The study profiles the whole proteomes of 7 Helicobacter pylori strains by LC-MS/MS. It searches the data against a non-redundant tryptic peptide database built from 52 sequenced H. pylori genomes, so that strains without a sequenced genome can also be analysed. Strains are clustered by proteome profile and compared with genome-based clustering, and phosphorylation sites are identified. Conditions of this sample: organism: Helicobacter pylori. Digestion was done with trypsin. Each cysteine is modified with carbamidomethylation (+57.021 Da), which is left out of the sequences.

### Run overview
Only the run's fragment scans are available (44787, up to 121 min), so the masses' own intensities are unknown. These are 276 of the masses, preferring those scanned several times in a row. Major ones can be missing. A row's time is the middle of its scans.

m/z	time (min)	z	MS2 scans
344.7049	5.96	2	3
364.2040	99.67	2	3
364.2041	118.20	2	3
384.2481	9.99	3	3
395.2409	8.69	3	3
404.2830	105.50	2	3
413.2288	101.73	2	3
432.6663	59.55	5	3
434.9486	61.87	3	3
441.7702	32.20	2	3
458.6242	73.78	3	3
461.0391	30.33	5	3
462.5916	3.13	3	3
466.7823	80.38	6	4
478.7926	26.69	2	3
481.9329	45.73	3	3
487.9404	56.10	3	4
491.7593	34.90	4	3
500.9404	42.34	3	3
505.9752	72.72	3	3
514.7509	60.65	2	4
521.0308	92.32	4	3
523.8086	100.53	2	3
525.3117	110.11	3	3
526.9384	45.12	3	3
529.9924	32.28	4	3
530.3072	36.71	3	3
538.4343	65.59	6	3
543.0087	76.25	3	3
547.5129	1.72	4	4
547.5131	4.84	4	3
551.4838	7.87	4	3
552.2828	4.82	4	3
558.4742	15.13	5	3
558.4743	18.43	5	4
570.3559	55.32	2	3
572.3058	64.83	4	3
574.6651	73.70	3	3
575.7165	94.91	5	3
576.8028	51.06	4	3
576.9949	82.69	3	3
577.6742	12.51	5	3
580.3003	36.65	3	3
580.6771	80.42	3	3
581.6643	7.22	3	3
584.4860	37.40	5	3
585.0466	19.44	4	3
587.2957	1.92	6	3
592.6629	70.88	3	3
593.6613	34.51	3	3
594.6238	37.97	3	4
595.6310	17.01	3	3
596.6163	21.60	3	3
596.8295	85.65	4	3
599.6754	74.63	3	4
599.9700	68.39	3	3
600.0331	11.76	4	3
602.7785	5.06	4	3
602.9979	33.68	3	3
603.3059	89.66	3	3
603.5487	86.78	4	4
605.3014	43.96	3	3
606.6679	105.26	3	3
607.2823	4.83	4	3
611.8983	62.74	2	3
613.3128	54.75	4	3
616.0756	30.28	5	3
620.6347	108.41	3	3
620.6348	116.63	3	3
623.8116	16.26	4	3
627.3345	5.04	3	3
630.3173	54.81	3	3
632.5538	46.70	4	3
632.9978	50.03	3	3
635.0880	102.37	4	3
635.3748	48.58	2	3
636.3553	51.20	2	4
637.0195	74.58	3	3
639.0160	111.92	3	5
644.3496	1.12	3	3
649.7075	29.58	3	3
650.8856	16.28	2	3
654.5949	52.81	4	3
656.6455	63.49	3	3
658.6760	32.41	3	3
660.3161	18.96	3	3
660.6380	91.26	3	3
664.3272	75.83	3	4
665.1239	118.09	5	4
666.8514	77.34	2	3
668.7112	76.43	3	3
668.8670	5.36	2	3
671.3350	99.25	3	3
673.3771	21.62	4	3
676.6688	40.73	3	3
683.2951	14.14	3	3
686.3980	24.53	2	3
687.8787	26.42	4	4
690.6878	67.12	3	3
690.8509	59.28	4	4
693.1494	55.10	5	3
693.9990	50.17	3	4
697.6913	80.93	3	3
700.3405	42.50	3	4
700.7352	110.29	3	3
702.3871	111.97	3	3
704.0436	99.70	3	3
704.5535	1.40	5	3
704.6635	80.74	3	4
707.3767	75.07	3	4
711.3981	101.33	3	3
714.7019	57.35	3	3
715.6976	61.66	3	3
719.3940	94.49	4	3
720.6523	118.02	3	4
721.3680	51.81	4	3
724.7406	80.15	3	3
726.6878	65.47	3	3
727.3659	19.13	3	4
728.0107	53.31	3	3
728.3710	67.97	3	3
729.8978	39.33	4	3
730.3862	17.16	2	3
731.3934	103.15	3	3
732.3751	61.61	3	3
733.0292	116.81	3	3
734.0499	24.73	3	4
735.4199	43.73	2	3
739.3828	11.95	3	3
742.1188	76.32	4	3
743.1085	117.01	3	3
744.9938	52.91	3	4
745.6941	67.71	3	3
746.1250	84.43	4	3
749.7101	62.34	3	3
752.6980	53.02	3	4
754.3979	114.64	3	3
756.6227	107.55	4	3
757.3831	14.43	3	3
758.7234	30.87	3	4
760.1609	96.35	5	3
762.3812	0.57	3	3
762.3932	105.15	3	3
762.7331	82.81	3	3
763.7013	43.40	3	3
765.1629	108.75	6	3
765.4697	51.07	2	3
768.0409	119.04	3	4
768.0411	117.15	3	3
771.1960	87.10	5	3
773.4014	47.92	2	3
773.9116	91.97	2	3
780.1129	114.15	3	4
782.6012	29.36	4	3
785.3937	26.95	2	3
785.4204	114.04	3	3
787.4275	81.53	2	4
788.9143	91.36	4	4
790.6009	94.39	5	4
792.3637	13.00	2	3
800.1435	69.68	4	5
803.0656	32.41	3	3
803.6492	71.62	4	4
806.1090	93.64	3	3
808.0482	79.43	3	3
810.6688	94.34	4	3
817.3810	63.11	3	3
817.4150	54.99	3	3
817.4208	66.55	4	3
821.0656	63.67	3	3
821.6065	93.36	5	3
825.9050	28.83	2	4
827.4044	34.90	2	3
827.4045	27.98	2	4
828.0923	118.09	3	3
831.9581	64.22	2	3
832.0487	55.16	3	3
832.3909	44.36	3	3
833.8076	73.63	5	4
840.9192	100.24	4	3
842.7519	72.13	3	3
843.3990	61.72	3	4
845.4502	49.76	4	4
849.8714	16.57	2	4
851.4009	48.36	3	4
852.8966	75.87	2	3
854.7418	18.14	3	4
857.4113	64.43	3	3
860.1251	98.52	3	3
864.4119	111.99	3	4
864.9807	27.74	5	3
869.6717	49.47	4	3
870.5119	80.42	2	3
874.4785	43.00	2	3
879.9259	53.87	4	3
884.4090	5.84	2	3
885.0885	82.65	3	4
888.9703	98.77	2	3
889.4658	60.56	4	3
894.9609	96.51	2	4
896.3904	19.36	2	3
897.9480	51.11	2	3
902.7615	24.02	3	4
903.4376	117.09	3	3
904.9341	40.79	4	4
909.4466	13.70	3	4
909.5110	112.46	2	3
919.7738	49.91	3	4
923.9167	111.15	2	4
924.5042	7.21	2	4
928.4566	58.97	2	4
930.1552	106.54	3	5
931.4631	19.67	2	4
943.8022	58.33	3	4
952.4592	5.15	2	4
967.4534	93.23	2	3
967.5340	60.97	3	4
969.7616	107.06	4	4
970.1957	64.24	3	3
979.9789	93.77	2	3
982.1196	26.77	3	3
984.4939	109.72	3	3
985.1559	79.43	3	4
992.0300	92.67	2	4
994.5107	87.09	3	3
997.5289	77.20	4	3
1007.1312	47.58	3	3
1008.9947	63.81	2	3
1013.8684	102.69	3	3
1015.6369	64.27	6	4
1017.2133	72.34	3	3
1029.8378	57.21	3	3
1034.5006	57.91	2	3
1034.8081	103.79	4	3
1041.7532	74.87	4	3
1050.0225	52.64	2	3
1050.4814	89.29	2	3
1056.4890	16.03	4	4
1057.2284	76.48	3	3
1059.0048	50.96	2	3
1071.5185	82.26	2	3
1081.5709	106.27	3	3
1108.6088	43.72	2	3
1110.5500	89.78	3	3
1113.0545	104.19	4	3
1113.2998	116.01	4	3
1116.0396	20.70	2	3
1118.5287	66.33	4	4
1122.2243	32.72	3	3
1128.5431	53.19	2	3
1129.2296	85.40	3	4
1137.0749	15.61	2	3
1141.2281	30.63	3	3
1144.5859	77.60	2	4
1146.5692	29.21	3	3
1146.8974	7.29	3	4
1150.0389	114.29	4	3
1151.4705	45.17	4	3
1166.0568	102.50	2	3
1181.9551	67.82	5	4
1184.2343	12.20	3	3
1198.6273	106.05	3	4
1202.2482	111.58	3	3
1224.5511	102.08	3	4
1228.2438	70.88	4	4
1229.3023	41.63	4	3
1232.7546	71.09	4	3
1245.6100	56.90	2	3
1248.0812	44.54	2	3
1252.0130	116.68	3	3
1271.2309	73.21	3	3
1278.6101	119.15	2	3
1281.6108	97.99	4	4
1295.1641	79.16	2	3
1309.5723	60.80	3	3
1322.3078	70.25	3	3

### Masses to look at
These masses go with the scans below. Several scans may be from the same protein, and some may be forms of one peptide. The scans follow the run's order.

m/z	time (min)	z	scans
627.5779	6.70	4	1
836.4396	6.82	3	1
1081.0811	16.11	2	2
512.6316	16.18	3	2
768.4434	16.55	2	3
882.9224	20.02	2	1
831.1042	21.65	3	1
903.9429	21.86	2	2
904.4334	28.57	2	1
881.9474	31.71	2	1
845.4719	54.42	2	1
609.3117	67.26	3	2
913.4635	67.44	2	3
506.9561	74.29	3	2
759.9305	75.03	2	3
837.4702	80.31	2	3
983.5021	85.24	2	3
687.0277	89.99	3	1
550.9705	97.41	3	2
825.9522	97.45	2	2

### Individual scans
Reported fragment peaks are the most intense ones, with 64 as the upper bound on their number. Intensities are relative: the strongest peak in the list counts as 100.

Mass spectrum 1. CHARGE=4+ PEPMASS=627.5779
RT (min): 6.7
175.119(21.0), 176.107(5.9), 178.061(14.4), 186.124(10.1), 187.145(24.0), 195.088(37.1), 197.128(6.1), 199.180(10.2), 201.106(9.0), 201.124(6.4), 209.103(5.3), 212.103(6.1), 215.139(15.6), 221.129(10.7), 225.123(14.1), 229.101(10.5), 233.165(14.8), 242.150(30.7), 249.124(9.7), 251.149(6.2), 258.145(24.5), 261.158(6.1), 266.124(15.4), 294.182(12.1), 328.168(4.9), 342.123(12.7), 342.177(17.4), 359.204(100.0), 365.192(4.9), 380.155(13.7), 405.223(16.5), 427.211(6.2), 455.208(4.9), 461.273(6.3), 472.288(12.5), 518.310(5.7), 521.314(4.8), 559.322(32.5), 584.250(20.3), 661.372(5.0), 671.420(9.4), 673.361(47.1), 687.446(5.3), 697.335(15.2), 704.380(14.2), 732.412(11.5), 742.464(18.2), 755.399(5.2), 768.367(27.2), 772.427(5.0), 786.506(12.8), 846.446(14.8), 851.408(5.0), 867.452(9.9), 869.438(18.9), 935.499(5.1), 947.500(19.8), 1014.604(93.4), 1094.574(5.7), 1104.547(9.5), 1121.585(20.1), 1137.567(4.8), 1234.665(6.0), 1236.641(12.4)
Best match: M[Oxidation]GHIELATPVAHIWYVNSLPSR, near certain, 99%
From: Bifunctional DNA-directed RNA polymerase subunit beta-beta' (rpoBC, O25806)
Annotated peaks:
175.119: y1
359.204: y3
472.288: y4
559.322: y5
673.361: y6
772.427: y7
935.499: y8
1121.585: y9
1234.665: y10
342.123: b3
455.208: b4
584.250: b5
697.335: b6
768.367: b7
869.438: b8
342.177: y3-NH3
755.399: y7-NH3
1104.547: y9-NH3
704.380: b7-CH4SO
851.408: b8-H2O
427.211: a4
405.223: int PVAH
518.310: int PVAHI

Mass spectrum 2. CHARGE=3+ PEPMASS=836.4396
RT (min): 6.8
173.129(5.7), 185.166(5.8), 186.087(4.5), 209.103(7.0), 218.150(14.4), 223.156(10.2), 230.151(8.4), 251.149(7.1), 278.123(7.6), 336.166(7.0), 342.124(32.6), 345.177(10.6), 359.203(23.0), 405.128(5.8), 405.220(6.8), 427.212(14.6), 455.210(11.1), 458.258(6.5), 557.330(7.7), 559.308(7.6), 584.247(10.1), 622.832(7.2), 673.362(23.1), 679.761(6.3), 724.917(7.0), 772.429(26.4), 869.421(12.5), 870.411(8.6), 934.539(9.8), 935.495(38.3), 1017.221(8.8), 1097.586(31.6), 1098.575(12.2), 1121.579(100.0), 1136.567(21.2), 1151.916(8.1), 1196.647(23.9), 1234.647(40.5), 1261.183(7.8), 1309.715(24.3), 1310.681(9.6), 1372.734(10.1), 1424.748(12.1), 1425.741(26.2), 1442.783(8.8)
The same neutral mass as scan 1, at another charge and at about the same time. Recurring here: that scan's b5, b8, y3, y6, y7, y8, y9 and y10.
Best match: M[Oxidation]GHIELATPVAHIWYVNSLPSR, very likely, 90%
From: Bifunctional DNA-directed RNA polymerase subunit beta-beta' (rpoBC, O25806)
Annotated peaks:
359.203: y3
559.308: y5
673.362: y6
772.429: y7
935.495: y8
1121.579: y9
1234.647: y10
1442.783: y12
342.124: b3
455.210: b4
584.247: b5
869.421: b8
1136.567: b11
1424.748: y12-H2O
1425.741: y12-NH3
278.123: b3-CH4SO
427.212: a4
209.103: int AH
223.156: int HI-CO
251.149: int HI
405.220: int PVAH
870.411: b8 M+1

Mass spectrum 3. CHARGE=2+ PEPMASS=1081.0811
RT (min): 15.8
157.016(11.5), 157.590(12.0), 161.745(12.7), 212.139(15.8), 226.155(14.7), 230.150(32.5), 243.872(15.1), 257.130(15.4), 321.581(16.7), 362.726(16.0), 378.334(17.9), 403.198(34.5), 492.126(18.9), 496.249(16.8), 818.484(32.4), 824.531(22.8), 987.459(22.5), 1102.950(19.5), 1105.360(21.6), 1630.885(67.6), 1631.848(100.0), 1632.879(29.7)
Best match: GLMTKPDGSIIETPIISNFK, toss-up, 60% or another sequence or form, toss-up, 40%
From: Bifunctional DNA-directed RNA polymerase subunit beta-beta' (rpoBC, O25806), if the peptide is right
Annotated peaks:
818.484: y7
1630.885: y15
403.198: b4

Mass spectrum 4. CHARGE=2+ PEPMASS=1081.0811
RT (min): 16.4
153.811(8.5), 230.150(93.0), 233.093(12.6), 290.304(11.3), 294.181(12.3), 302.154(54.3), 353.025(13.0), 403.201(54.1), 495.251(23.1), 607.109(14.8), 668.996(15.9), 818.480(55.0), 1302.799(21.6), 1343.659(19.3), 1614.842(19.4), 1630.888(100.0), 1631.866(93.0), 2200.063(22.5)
Best match: GLMTKPDGSIIETPIISNFK, very likely, 90%
From: Bifunctional DNA-directed RNA polymerase subunit beta-beta' (rpoBC, O25806)
Annotated peaks:
294.181: y2
495.251: y4
818.480: y7
1630.888: y15
302.154: b3
403.201: b4
1343.659: b13
230.150: int TK
233.093: int MT
1631.866: y15 M+1

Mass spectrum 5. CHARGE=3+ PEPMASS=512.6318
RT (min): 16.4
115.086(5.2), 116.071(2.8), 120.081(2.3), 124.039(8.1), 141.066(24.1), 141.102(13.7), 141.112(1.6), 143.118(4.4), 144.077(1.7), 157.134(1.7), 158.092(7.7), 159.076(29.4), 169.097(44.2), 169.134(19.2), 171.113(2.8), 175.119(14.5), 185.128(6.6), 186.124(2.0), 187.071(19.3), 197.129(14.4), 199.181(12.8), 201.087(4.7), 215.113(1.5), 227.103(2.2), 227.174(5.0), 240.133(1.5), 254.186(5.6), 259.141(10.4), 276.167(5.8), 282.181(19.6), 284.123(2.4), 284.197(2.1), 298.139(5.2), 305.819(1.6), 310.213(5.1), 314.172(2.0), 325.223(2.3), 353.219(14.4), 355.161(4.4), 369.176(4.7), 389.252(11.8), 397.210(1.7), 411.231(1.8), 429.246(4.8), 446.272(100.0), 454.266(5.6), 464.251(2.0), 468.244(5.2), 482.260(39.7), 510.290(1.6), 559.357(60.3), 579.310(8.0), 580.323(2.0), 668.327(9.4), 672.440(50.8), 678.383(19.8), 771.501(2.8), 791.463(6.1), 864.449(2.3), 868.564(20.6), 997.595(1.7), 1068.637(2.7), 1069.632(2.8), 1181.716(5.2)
Best match: GEPAIAEPVLLGITR, near certain, 99%
From: Bifunctional DNA-directed RNA polymerase subunit beta-beta' (rpoBC, O25806)
Annotated peaks:
175.119: y1
276.167: y2
389.252: y3
446.272: y4
559.357: y5
672.440: y6
771.501: y7
868.564: y8
997.595: y9
1068.637: y10
1181.716: y11
187.071: b2
284.123: b3
355.161: b4
468.244: b5
668.327: b7
864.449: b9
158.092: y1-NH3
259.141: y2-NH3
186.124: y3-H2O^2+
429.246: y4-NH3
159.076: a2
141.102: int PA-CO
143.118: int LG-CO
157.134: int AI-CO
169.097: int PA
169.134: int PV-CO
171.113: int LG
185.128: int AI
197.129: int PV
199.181: int LL-CO
201.087: int AE
227.103: int EP
227.174: int LL
282.181: int PAI
284.197: int LLG
298.139: int EPA
310.213: int PVL
314.172: int IAE
353.219: int PAIA
397.210: int AEPV
482.260: int PAIAE
579.310: int PAIAEP
580.323: int PAIAEP M+1
1069.632: y10 M+1

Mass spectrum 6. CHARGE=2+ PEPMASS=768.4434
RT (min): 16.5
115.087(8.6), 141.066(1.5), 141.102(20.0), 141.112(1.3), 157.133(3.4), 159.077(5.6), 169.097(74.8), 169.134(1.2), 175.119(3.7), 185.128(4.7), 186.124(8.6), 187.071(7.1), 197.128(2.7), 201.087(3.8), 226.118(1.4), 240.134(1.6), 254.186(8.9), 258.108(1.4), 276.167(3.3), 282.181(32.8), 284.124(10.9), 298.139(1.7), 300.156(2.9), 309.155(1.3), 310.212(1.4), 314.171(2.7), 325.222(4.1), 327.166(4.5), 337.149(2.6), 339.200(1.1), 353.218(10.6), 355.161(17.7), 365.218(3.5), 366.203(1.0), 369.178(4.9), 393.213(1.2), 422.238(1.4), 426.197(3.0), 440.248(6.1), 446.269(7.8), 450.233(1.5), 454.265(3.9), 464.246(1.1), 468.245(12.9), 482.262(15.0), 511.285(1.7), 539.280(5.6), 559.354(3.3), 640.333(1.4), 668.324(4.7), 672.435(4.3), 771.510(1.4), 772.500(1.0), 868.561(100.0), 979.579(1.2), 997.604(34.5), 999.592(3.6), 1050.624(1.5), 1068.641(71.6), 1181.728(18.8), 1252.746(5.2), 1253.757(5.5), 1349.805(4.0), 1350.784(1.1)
Same neutral mass as scan 5, in a different charge state and at about the same time. Recurring here: scan 5's y4, y5, y6, y7, y8, y9, y10 and y11.
Best match: GEPAIAEPVLLGITR, near certain, 99%
From: Bifunctional DNA-directed RNA polymerase subunit beta-beta' (rpoBC, O25806)
Annotated peaks:
175.119: y1
276.167: y2
446.269: y4
559.354: y5
672.435: y6
771.510: y7
868.561: y8
997.604: y9
1068.641: y10
1181.728: y11
1349.805: y13
187.071: b2
284.124: b3
355.161: b4
468.245: b5
539.280: b6
668.324: b7
1050.624: y10-H2O
337.149: b4-H2O
450.233: b5-H2O
159.077: a2
327.166: a4
440.248: a5
511.285: a6
640.333: a7
141.102: int PA-CO
157.133: int AI-CO
169.097: int PA
169.134: int PV-CO
185.128: int AI
197.128: int PV
201.087: int AE
282.181: int PAI
298.139: int EPA
310.212: int PVL
314.171: int IAE
353.218: int PAIA
482.262: int PAIAE
772.500: y7 M+1

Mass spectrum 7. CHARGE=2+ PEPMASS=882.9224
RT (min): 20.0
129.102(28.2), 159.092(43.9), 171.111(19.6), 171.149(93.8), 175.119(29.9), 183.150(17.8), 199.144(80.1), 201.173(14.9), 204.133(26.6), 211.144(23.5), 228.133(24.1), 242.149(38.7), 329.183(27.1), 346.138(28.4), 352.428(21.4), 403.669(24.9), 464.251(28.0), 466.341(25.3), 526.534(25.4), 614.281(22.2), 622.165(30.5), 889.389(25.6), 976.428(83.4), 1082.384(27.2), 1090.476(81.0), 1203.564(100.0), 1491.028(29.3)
Best match: VVESFLNSGNRPEWM, very likely, 90%
From: Bifunctional DNA-directed RNA polymerase subunit beta-beta' (rpoBC, O25806)
Annotated peaks:
889.389: y7
976.428: y8
1090.476: y9
199.144: b2
171.149: a2
228.133: int LN
159.092: imm(W)

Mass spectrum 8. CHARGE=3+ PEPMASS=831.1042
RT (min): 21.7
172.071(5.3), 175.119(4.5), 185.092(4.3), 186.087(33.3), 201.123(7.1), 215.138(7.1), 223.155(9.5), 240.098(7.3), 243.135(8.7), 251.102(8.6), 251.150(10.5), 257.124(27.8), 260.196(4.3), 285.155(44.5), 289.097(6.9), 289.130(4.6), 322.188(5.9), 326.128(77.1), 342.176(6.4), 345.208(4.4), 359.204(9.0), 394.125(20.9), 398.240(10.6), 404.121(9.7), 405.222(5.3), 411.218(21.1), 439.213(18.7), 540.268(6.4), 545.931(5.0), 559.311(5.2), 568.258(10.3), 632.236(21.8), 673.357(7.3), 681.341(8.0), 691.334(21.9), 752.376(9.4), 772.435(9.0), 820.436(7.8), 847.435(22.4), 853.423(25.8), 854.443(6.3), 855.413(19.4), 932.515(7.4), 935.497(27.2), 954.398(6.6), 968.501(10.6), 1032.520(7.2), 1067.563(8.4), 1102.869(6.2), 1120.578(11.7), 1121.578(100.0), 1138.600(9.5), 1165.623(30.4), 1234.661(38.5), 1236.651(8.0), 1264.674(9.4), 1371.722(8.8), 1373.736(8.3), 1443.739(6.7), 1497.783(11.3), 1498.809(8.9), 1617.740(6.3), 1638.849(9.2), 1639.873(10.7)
Relative to scan 1, the neutral mass is about 15.99 Da lighter. Recurring here: scan 1's y1, y3, y5, y6, y7, y8, y9 and y10. Shifted by that mass: that scan's b3 to 326.128, b4 to 439.213, b5 to 568.258, b6 to 681.341, b7 to 752.376.
Best match: MGHIELATPVAHIWYVNSLPSR, near certain, 99%
From: Bifunctional DNA-directed RNA polymerase subunit beta-beta' (rpoBC, O25806)
Annotated peaks:
175.119: y1
359.204: y3
559.311: y5
673.357: y6
772.435: y7
935.497: y8
1121.578: y9
1234.661: y10
1371.722: y11
326.128: b3
439.213: b4
568.258: b5
681.341: b6
752.376: b7
853.423: b8
1120.578: b11
342.176: y3-NH3
411.218: a4
540.268: a5
185.092: int PS
201.123: int SL
215.138: int IE-CO
223.155: int HI-CO
243.135: int IE
251.150: int HI
322.188: int AHI
405.222: int PVAH

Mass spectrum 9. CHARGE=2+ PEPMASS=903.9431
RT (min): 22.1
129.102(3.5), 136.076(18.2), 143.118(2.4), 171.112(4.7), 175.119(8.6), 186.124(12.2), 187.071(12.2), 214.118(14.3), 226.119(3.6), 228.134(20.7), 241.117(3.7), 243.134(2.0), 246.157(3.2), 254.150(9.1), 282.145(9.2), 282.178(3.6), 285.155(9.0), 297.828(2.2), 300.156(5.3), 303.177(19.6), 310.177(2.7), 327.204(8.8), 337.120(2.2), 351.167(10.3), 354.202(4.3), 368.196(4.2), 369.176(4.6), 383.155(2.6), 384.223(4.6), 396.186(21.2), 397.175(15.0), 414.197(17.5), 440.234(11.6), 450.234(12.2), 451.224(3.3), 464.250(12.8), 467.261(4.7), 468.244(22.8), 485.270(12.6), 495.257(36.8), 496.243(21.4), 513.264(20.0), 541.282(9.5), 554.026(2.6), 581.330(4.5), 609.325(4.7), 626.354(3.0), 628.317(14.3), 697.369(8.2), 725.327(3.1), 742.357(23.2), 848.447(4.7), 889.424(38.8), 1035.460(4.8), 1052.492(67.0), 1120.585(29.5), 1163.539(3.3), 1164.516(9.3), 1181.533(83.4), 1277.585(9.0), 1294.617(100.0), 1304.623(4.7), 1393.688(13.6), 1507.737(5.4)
Best match: EGLNVLEYFNSTHGAR, near certain, 99%
From: Bifunctional DNA-directed RNA polymerase subunit beta-beta' (rpoBC, O25806)
Annotated peaks:
175.119: y1
246.157: y2
303.177: y3
440.234: y4
541.282: y5
628.317: y6
742.357: y7
889.424: y8
1052.492: y9
1181.533: y10
1294.617: y11
1393.688: y12
1507.737: y13
187.071: b2
300.156: b3
414.197: b4
513.264: b5
626.354: b6
725.327: y7-NH3
1035.460: y9-NH3
1163.539: y10-H2O
1164.516: y10-NH3
1277.585: y11-NH3
282.145: b3-H2O
396.186: b4-H2O
397.175: b4-NH3
495.257: b5-H2O
496.243: b5-NH3
609.325: b6-NH3
485.270: a5
143.118: int GL-CO
171.112: int GL
186.124: int NV-CO
214.118: int NV
228.134: int LN
243.134: int LE
285.155: int GLN
327.204: int LNV
384.223: int GLNV
136.076: imm(Y)

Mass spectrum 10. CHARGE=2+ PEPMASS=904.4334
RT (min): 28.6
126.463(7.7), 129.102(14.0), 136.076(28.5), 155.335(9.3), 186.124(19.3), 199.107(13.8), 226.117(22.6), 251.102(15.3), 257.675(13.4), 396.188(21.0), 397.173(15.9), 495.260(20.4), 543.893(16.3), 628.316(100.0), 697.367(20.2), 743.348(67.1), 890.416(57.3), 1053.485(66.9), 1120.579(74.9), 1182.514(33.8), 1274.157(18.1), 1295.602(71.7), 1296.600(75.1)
Relative to scan 9, this peptide measures about 0.98 Da heavier. The peaks in common include that scan's y6. Moved by the same mass: that scan's y7 to 743.348, y8 to 890.416, y9 to 1053.485, y10 to 1182.514, y11 to 1295.602.
Best match: EGLNVLEYFN[Deamidated]STHGAR, very likely, 90%
From: Bifunctional DNA-directed RNA polymerase subunit beta-beta' (rpoBC, O25806)
Annotated peaks:
628.316: y6
743.348: y7
890.416: y8
1053.485: y9
1182.514: y10
1295.602: y11
396.188: b4-H2O
397.173: b4-NH3
495.260: b5-H2O
136.076: imm(Y)
1296.600: y11 M+1

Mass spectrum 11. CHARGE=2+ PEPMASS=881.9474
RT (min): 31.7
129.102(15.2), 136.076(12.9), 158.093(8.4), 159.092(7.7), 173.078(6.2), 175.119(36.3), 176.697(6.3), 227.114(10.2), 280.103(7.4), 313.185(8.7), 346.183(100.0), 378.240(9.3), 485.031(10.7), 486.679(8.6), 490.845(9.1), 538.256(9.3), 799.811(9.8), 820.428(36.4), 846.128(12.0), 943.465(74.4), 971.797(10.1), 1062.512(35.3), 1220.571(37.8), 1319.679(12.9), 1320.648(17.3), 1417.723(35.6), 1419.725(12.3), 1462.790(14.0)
Best match: RMLQEAVDVLFDNGR, toss-up, 60% or another sequence or form, toss-up, 40%
From: Bifunctional DNA-directed RNA polymerase subunit beta-beta' (rpoBC, O25806), if the peptide is right
Annotated peaks:
175.119: y1
346.183: y3
820.428: y7
943.465: b8
1417.723: b12
158.093: y1-NH3

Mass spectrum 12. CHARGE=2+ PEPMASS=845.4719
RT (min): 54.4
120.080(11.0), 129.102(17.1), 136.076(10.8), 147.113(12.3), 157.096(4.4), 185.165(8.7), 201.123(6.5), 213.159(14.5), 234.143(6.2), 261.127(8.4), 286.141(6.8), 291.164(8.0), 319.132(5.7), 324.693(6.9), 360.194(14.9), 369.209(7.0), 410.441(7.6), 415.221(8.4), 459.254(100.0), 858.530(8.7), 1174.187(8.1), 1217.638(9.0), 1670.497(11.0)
Best match: VLM[Oxidation]LSSMNILLPASGK, very likely, 90%
From: Bifunctional DNA-directed RNA polymerase subunit beta-beta' (rpoBC, O25806)
Annotated peaks:
147.113: y1
291.164: y3
459.254: y5
1217.638: y12
213.159: b2
360.194: b3
129.102: y1-H2O
185.165: a2
201.123: int LS
261.127: int LM[Oxidation]
369.209: int LPAS

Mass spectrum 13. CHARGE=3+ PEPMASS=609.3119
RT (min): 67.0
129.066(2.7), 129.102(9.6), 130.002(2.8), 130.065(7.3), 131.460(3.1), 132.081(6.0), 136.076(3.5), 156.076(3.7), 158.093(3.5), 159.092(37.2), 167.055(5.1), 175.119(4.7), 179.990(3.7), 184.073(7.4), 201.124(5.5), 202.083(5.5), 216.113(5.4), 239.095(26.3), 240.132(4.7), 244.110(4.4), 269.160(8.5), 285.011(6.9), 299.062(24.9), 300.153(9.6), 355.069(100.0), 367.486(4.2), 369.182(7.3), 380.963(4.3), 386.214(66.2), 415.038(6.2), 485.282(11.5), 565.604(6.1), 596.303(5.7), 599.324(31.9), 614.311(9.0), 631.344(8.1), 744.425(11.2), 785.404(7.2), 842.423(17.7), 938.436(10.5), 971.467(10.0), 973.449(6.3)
Best match: GGSIADIIQEGWNVPNR, near certain, 99%
From: Bifunctional DNA-directed RNA polymerase subunit beta-beta' (rpoBC, O25806)
Annotated peaks:
175.119: y1
485.282: y4
599.324: y5
785.404: y6
842.423: y7
971.467: y8
202.083: b3
614.311: b7
158.093: y1-NH3
184.073: b3-H2O
596.303: b7-H2O
201.124: int SI
216.113: int GW-CO
244.110: int GW
300.153: int IAD
159.092: imm(W)

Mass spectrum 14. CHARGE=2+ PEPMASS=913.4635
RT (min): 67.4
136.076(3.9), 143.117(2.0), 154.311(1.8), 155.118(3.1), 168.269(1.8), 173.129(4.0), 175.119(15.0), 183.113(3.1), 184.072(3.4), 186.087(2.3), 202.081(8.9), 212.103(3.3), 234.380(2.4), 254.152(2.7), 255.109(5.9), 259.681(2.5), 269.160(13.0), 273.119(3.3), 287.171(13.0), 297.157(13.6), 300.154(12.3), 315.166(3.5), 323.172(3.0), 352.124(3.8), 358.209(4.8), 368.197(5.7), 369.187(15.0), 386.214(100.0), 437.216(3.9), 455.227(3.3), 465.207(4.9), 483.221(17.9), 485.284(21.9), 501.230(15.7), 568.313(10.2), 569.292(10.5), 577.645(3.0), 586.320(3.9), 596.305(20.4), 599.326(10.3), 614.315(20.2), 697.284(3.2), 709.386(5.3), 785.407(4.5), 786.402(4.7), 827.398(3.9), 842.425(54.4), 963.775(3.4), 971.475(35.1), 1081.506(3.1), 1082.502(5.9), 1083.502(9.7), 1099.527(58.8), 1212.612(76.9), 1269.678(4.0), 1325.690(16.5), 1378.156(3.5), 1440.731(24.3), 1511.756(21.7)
The same neutral mass as scan 13, in a different charge state and at about the same time. Shared peaks include that scan's b3, b7, y1, y4, y5, y6, y7 and y8.
Best match: GGSIADIIQEGWNVPNR, near certain, 99%
From: Bifunctional DNA-directed RNA polymerase subunit beta-beta' (rpoBC, O25806)
Annotated peaks:
175.119: y1
485.284: y4
599.326: y5
785.407: y6
842.425: y7
971.475: y8
1099.527: y9
1212.612: y10
1325.690: y11
1511.756: y13
202.081: b3
315.166: b4
501.230: b6
614.315: b7
369.187: y3-NH3
1081.506: y9-H2O
1082.502: y9-NH3
184.072: b3-H2O
297.157: b4-H2O
368.197: b5-H2O
483.221: b6-H2O
596.305: b7-H2O
709.386: b8-H2O
287.171: a4
586.320: a7
212.103: int PN
300.154: int IAD

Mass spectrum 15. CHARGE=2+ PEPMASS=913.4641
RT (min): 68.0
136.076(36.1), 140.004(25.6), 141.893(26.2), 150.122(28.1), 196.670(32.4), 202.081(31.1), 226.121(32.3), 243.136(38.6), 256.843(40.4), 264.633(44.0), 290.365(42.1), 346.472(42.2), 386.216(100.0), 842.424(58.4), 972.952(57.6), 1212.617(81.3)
The same precursor as scan 14. Shared peaks include scan 14's b3, y7 and y10.
Best match: GGSIADIIQEGWNVPNR, very likely, 90%
From: Bifunctional DNA-directed RNA polymerase subunit beta-beta' (rpoBC, O25806)
Annotated peaks:
842.424: y7
1212.617: y10
202.081: b3
386.216: b5

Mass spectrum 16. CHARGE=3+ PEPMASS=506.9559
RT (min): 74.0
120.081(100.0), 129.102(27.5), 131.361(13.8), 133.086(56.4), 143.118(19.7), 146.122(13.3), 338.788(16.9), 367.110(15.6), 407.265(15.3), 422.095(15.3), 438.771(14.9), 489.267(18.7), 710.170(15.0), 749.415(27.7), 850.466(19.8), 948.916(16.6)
Best match: VGGIGITATFLDNLK, toss-up, 60% or another sequence or form, toss-up, 40%
From: Bifunctional DNA-directed RNA polymerase subunit beta-beta' (rpoBC, O25806), if the peptide is right
Annotated peaks:
489.267: y4
749.415: y6
850.466: y7
129.102: a2
120.081: imm(F)

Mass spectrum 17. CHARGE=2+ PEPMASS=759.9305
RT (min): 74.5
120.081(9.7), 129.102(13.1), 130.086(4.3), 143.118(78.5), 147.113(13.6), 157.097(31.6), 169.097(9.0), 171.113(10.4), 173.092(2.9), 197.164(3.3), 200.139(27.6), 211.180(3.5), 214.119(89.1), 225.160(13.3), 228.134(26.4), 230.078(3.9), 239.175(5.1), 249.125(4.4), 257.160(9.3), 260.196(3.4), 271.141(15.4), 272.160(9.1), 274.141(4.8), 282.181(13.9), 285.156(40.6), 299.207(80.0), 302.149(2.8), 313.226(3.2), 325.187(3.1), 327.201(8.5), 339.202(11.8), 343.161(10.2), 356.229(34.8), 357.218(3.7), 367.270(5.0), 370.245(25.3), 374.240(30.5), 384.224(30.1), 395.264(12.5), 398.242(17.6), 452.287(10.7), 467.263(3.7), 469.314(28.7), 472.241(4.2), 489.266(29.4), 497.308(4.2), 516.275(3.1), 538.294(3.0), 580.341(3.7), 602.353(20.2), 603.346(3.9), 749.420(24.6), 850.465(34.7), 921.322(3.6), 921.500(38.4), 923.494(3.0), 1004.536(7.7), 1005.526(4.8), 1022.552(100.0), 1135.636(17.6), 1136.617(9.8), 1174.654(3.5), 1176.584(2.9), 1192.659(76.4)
Best match: VGGIGITATFLDNLK, near certain, 99%
From: Bifunctional DNA-directed RNA polymerase subunit beta-beta' (rpoBC, O25806)
Annotated peaks:
147.113: y1
260.196: y2
374.240: y3
489.266: y4
602.353: y5
749.420: y6
850.465: y7
921.500: y8
1022.552: y9
1135.636: y10
1192.659: y11
157.097: b2
214.119: b3
327.201: b4
384.224: b5
497.308: b6
130.086: y1-NH3
356.229: y3-H2O
472.241: y4-NH3
1004.536: y9-H2O
1005.526: y9-NH3
1174.654: y11-H2O
580.341: b7-H2O
129.102: a2
299.207: a4
469.314: a6
143.118: int GI-CO
171.113: int GI
173.092: int TA
200.139: int NL-CO
228.134: int NL
230.078: int DN
249.125: int TF
272.160: int GIT
274.141: int TAT
285.156: int GGIG
343.161: int LDN
120.081: imm(F)
603.346: y5 M+1

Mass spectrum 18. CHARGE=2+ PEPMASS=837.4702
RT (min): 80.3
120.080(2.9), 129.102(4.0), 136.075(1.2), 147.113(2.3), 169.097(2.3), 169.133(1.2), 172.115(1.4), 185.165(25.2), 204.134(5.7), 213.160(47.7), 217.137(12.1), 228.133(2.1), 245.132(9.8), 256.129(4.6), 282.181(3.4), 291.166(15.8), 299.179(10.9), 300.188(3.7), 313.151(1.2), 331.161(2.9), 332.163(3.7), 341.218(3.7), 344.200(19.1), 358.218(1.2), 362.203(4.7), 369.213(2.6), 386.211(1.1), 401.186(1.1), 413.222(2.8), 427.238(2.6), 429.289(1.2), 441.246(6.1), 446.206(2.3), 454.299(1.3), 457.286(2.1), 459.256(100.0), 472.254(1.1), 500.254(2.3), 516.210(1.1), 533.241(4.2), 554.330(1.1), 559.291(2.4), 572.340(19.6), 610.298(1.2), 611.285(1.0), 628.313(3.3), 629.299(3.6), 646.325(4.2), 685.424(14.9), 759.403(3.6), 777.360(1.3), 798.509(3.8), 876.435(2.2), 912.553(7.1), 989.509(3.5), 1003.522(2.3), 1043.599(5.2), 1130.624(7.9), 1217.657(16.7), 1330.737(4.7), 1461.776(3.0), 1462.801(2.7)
Against scan 12, this peptide measures about 16.00 Da lighter. The peaks in common include scan 12's b2, y1, y3, y5 and y12. Moved by the same mass: that scan's b3 to 344.200.
Best match: VLMLSSMNILLPASGK, near certain, 99%
From: Bifunctional DNA-directed RNA polymerase subunit beta-beta' (rpoBC, O25806)
Annotated peaks:
147.113: y1
204.134: y2
291.166: y3
362.203: y4
459.256: y5
572.340: y6
685.424: y7
798.509: y8
912.553: y9
1043.599: y10
1130.624: y11
1217.657: y12
1330.737: y13
1461.776: y14
213.160: b2
344.200: b3
457.286: b4
876.435: b8
989.509: b9
129.102: y1-H2O
441.246: y5-H2O
554.330: y6-H2O
185.165: a2
429.289: a4
169.097: int PA
217.137: int LM-CO
228.133: int NI
245.132: int LM
256.129: int PAS
282.181: int LPA
313.151: int PASG
332.163: int MLS
341.218: int NIL
358.218: int LML
369.213: int LPAS
446.206: int SMNI
454.299: int NILL
472.254: int MNIL
1462.801: y14 M+1

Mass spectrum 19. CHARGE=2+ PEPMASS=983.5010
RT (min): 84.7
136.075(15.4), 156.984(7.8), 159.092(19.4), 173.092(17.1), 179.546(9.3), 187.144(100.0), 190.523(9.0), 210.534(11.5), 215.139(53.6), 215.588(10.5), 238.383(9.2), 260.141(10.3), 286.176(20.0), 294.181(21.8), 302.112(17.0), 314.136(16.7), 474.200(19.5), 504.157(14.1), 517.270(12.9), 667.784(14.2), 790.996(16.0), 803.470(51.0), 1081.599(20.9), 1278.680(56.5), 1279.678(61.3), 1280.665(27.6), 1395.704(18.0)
Best match: TIATWDPYNTPIIADFK, very likely, 90%
From: Bifunctional DNA-directed RNA polymerase subunit beta-beta' (rpoBC, O25806)
Annotated peaks:
294.181: y2
803.470: y7
1278.680: y11
215.139: b2
286.176: b3
187.144: a2
173.092: int AT
302.112: int WD
474.200: int ATWD
136.075: imm(Y)
159.092: imm(W)
1279.678: y11 M+1
1280.665: y11 M+2

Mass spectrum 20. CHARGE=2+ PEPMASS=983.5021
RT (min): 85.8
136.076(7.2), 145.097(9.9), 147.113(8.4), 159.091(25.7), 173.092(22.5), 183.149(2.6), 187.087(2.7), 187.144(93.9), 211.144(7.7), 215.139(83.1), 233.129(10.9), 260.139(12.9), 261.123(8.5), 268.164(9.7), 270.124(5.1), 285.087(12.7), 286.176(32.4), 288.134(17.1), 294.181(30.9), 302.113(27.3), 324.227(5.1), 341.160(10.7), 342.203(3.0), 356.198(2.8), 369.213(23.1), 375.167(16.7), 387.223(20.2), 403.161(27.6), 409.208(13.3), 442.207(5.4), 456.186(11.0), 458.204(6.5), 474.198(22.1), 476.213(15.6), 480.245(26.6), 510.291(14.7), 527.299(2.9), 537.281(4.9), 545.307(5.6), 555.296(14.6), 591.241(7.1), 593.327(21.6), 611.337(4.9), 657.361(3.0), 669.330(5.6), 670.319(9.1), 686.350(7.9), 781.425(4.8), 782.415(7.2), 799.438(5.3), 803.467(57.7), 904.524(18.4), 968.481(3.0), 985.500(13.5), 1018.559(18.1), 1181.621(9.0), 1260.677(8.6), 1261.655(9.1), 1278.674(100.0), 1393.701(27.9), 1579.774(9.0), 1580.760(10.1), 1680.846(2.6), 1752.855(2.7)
The same precursor as scan 19. Shared peaks include scan 19's b2, b3, y2, y7 and y11.
Best match: TIATWDPYNTPIIADFK, near certain, 99%
From: Bifunctional DNA-directed RNA polymerase subunit beta-beta' (rpoBC, O25806)
Annotated peaks:
147.113: y1
294.181: y2
409.208: y3
480.245: y4
593.327: y5
803.467: y7
1018.559: y9
1181.621: y10
1278.674: y11
1393.701: y12
1579.774: y13
215.139: b2
286.176: b3
387.223: b4
1261.655: y11-NH3
268.164: b3-H2O
369.213: b4-H2O
555.296: b5-H2O
670.319: b6-H2O
187.144: a2
145.097: int AT-CO
173.092: int AT
183.149: int PI-CO
211.144: int PI
233.129: int PY-CO
260.139: int TW-CO
261.123: int PY
270.124: int TW-H2O
288.134: int TW
302.113: int WD
324.227: int PII
375.167: int PYN
403.161: int TWD
474.198: int ATWD
476.213: int PYNT
510.291: int PIIAD
657.361: int PIIADF
686.350: int PYNTPI
136.076: imm(Y)
159.091: imm(W)
1580.760: y13 M+1

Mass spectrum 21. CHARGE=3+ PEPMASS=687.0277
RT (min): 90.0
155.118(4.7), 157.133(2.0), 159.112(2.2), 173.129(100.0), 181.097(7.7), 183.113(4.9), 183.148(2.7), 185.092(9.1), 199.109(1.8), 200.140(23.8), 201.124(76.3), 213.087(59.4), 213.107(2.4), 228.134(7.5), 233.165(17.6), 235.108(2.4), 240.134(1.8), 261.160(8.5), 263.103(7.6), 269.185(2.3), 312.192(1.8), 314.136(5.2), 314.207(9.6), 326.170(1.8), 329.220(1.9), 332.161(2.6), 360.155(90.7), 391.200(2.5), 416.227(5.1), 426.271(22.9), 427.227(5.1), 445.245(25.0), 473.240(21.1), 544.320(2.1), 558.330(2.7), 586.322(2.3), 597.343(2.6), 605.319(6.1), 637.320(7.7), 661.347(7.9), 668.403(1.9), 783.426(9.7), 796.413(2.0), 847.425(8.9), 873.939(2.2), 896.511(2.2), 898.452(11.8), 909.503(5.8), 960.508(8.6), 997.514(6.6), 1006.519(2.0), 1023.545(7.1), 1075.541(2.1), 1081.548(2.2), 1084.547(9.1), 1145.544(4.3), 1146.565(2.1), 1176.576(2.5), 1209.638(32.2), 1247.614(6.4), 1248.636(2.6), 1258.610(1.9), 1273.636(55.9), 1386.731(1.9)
Best match: SILPDFIPTDLWNRPM[Oxidation]K, near certain, 99%
From: Bifunctional DNA-directed RNA polymerase subunit beta-beta' (rpoBC, O25806)
Annotated peaks:
391.200: y3
661.347: y5
847.425: y6
960.508: y7
1075.541: y8
1176.576: y9
1273.636: y10
637.320: y10^2+
1386.731: y11
201.124: b2
314.207: b3
597.343: y5-CH4SO
783.426: y6-CH4SO
896.511: y7-CH4SO
1209.638: y10-CH4SO
605.319: y10-CH4SO^2+
183.113: b2-H2O
1081.548: b10-H2O
173.129: a2
312.192: int IPT
314.136: int PTD
326.170: int LPD
360.155: int PDF
473.240: int LPDF

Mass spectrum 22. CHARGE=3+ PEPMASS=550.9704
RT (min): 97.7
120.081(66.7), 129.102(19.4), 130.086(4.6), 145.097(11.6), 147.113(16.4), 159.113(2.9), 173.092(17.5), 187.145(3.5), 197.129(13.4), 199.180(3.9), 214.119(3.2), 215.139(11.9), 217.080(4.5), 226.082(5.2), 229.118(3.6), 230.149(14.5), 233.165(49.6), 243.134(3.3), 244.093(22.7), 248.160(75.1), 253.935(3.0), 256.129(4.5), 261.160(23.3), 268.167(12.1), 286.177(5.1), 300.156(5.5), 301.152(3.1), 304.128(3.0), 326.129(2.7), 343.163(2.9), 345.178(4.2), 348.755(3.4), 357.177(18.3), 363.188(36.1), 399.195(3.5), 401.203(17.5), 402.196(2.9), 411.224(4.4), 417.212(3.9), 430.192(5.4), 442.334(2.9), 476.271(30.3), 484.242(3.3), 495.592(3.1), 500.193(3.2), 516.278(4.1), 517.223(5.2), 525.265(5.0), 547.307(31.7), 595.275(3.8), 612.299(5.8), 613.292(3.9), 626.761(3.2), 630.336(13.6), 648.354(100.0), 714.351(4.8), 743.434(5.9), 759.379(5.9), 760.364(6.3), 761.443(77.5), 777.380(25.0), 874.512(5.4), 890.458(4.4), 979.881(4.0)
Best match: LFSSVNEIITAIDTK, near certain, 99%
From: Bifunctional DNA-directed RNA polymerase subunit beta-beta' (rpoBC, O25806)
Annotated peaks:
147.113: y1
248.160: y2
363.188: y3
476.271: y4
547.307: y5
761.443: y7
874.512: y8
261.160: b2
777.380: b7
890.458: b8
129.102: y1-H2O
130.086: y1-NH3
230.149: y2-H2O
345.178: y3-H2O
173.092: y3-H2O^2+
743.434: y7-H2O
417.212: b4-H2O
516.278: b5-H2O
630.336: b6-H2O
759.379: b7-H2O
760.364: b7-NH3
233.165: a2
187.145: int IT-CO
197.129: int IT-H2O
214.119: int VN
215.139: int IT
217.080: int DT
226.082: int NE-H2O
229.118: int ID
243.134: int EI
244.093: int NE
268.167: int ITA-H2O
286.177: int ITA
300.156: int AID
301.152: int SVN
343.163: int VNE
357.177: int NEI
401.203: int TAID
430.192: int SVNE
120.081: imm(F)

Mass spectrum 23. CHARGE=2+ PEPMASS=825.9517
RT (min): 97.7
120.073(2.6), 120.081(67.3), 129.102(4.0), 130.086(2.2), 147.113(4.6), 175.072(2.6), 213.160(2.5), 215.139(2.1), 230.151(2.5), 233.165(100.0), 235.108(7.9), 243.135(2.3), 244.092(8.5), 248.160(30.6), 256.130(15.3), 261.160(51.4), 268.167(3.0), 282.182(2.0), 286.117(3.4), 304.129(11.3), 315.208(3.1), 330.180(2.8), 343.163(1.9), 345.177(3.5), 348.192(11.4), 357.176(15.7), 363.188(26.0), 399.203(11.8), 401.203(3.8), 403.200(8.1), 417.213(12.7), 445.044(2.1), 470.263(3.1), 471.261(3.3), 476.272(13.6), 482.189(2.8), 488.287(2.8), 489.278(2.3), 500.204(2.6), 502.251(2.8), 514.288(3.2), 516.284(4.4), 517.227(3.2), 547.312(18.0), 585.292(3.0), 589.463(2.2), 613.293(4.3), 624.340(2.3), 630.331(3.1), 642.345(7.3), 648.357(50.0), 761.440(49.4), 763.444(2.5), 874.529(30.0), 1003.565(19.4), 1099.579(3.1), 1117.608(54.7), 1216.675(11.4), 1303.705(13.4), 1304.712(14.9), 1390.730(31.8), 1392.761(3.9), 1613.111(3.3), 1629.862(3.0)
Same neutral mass as scan 22, in a different charge state and at about the same time. The peaks in common include that scan's b2, y1, y2, y3, y4, y5, y7 and y8.
Best match: LFSSVNEIITAIDTK, near certain, 99%
From: Bifunctional DNA-directed RNA polymerase subunit beta-beta' (rpoBC, O25806)
Annotated peaks:
147.113: y1
248.160: y2
363.188: y3
476.272: y4
547.312: y5
761.440: y7
874.529: y8
1117.608: y10
1216.675: y11
1303.705: y12
1390.730: y13
261.160: b2
348.192: b3
129.102: y1-H2O
130.086: y1-NH3
230.151: y2-H2O
345.177: y3-H2O
330.180: b3-H2O
417.213: b4-H2O
516.284: b5-H2O
630.331: b6-H2O
233.165: a2
175.072: int SS
215.139: int IT
235.108: int FS
243.135: int EI
244.092: int NE
343.163: int VNE
357.176: int NEI
401.203: int TAID
470.263: int NEII
120.081: imm(F)
1304.712: y12 M+1

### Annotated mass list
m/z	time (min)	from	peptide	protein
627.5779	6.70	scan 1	M[Oxidation]GHIELATPVAHIWYVNSLPSR	rpoBC
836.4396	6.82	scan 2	M[Oxidation]GHIELATPVAHIWYVNSLPSR	rpoBC
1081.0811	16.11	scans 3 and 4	GLMTKPDGSIIETPIISNFK	rpoBC
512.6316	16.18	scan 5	GEPAIAEPVLLGITR	rpoBC
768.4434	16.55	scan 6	GEPAIAEPVLLGITR	rpoBC
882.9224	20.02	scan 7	VVESFLNSGNRPEWM	rpoBC
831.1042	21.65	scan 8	MGHIELATPVAHIWYVNSLPSR	rpoBC
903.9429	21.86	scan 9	EGLNVLEYFNSTHGAR	rpoBC
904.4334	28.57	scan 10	EGLNVLEYFN[Deamidated]STHGAR	rpoBC
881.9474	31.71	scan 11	RMLQEAVDVLFDNGR (uncertain)	rpoBC, if the peptide is right
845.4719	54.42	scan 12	VLM[Oxidation]LSSMNILLPASGK	rpoBC
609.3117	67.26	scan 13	GGSIADIIQEGWNVPNR	rpoBC
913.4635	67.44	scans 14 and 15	GGSIADIIQEGWNVPNR	rpoBC
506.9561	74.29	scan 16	VGGIGITATFLDNLK (uncertain)	rpoBC, if the peptide is right
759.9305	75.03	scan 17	VGGIGITATFLDNLK	rpoBC
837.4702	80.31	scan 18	VLMLSSMNILLPASGK	rpoBC
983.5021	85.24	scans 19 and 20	TIATWDPYNTPIIADFK	rpoBC
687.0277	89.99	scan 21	SILPDFIPTDLWNRPM[Oxidation]K	rpoBC
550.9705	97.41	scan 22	LFSSVNEIITAIDTK	rpoBC
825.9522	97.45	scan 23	LFSSVNEIITAIDTK	rpoBC

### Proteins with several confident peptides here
- Scans 1, 2, 4, 5, 6, 7, 8, 9, 10, 12, 13, 14, 15, 17, 18, 19, 20, 21, 22 and 23: 11 peptides of Bifunctional DNA-directed RNA polymerase subunit beta-beta' (rpoBC, O25806). These scans cover residues 1482-1503, 1612-1626, 1871-1886, 1915-1929, 1957-1973, 1987-2001, 2110-2145, 2422-2438, 2539-2555 and 2807-2821 of its 2890 residues. Scans 3, 11 and 16 may belong here too.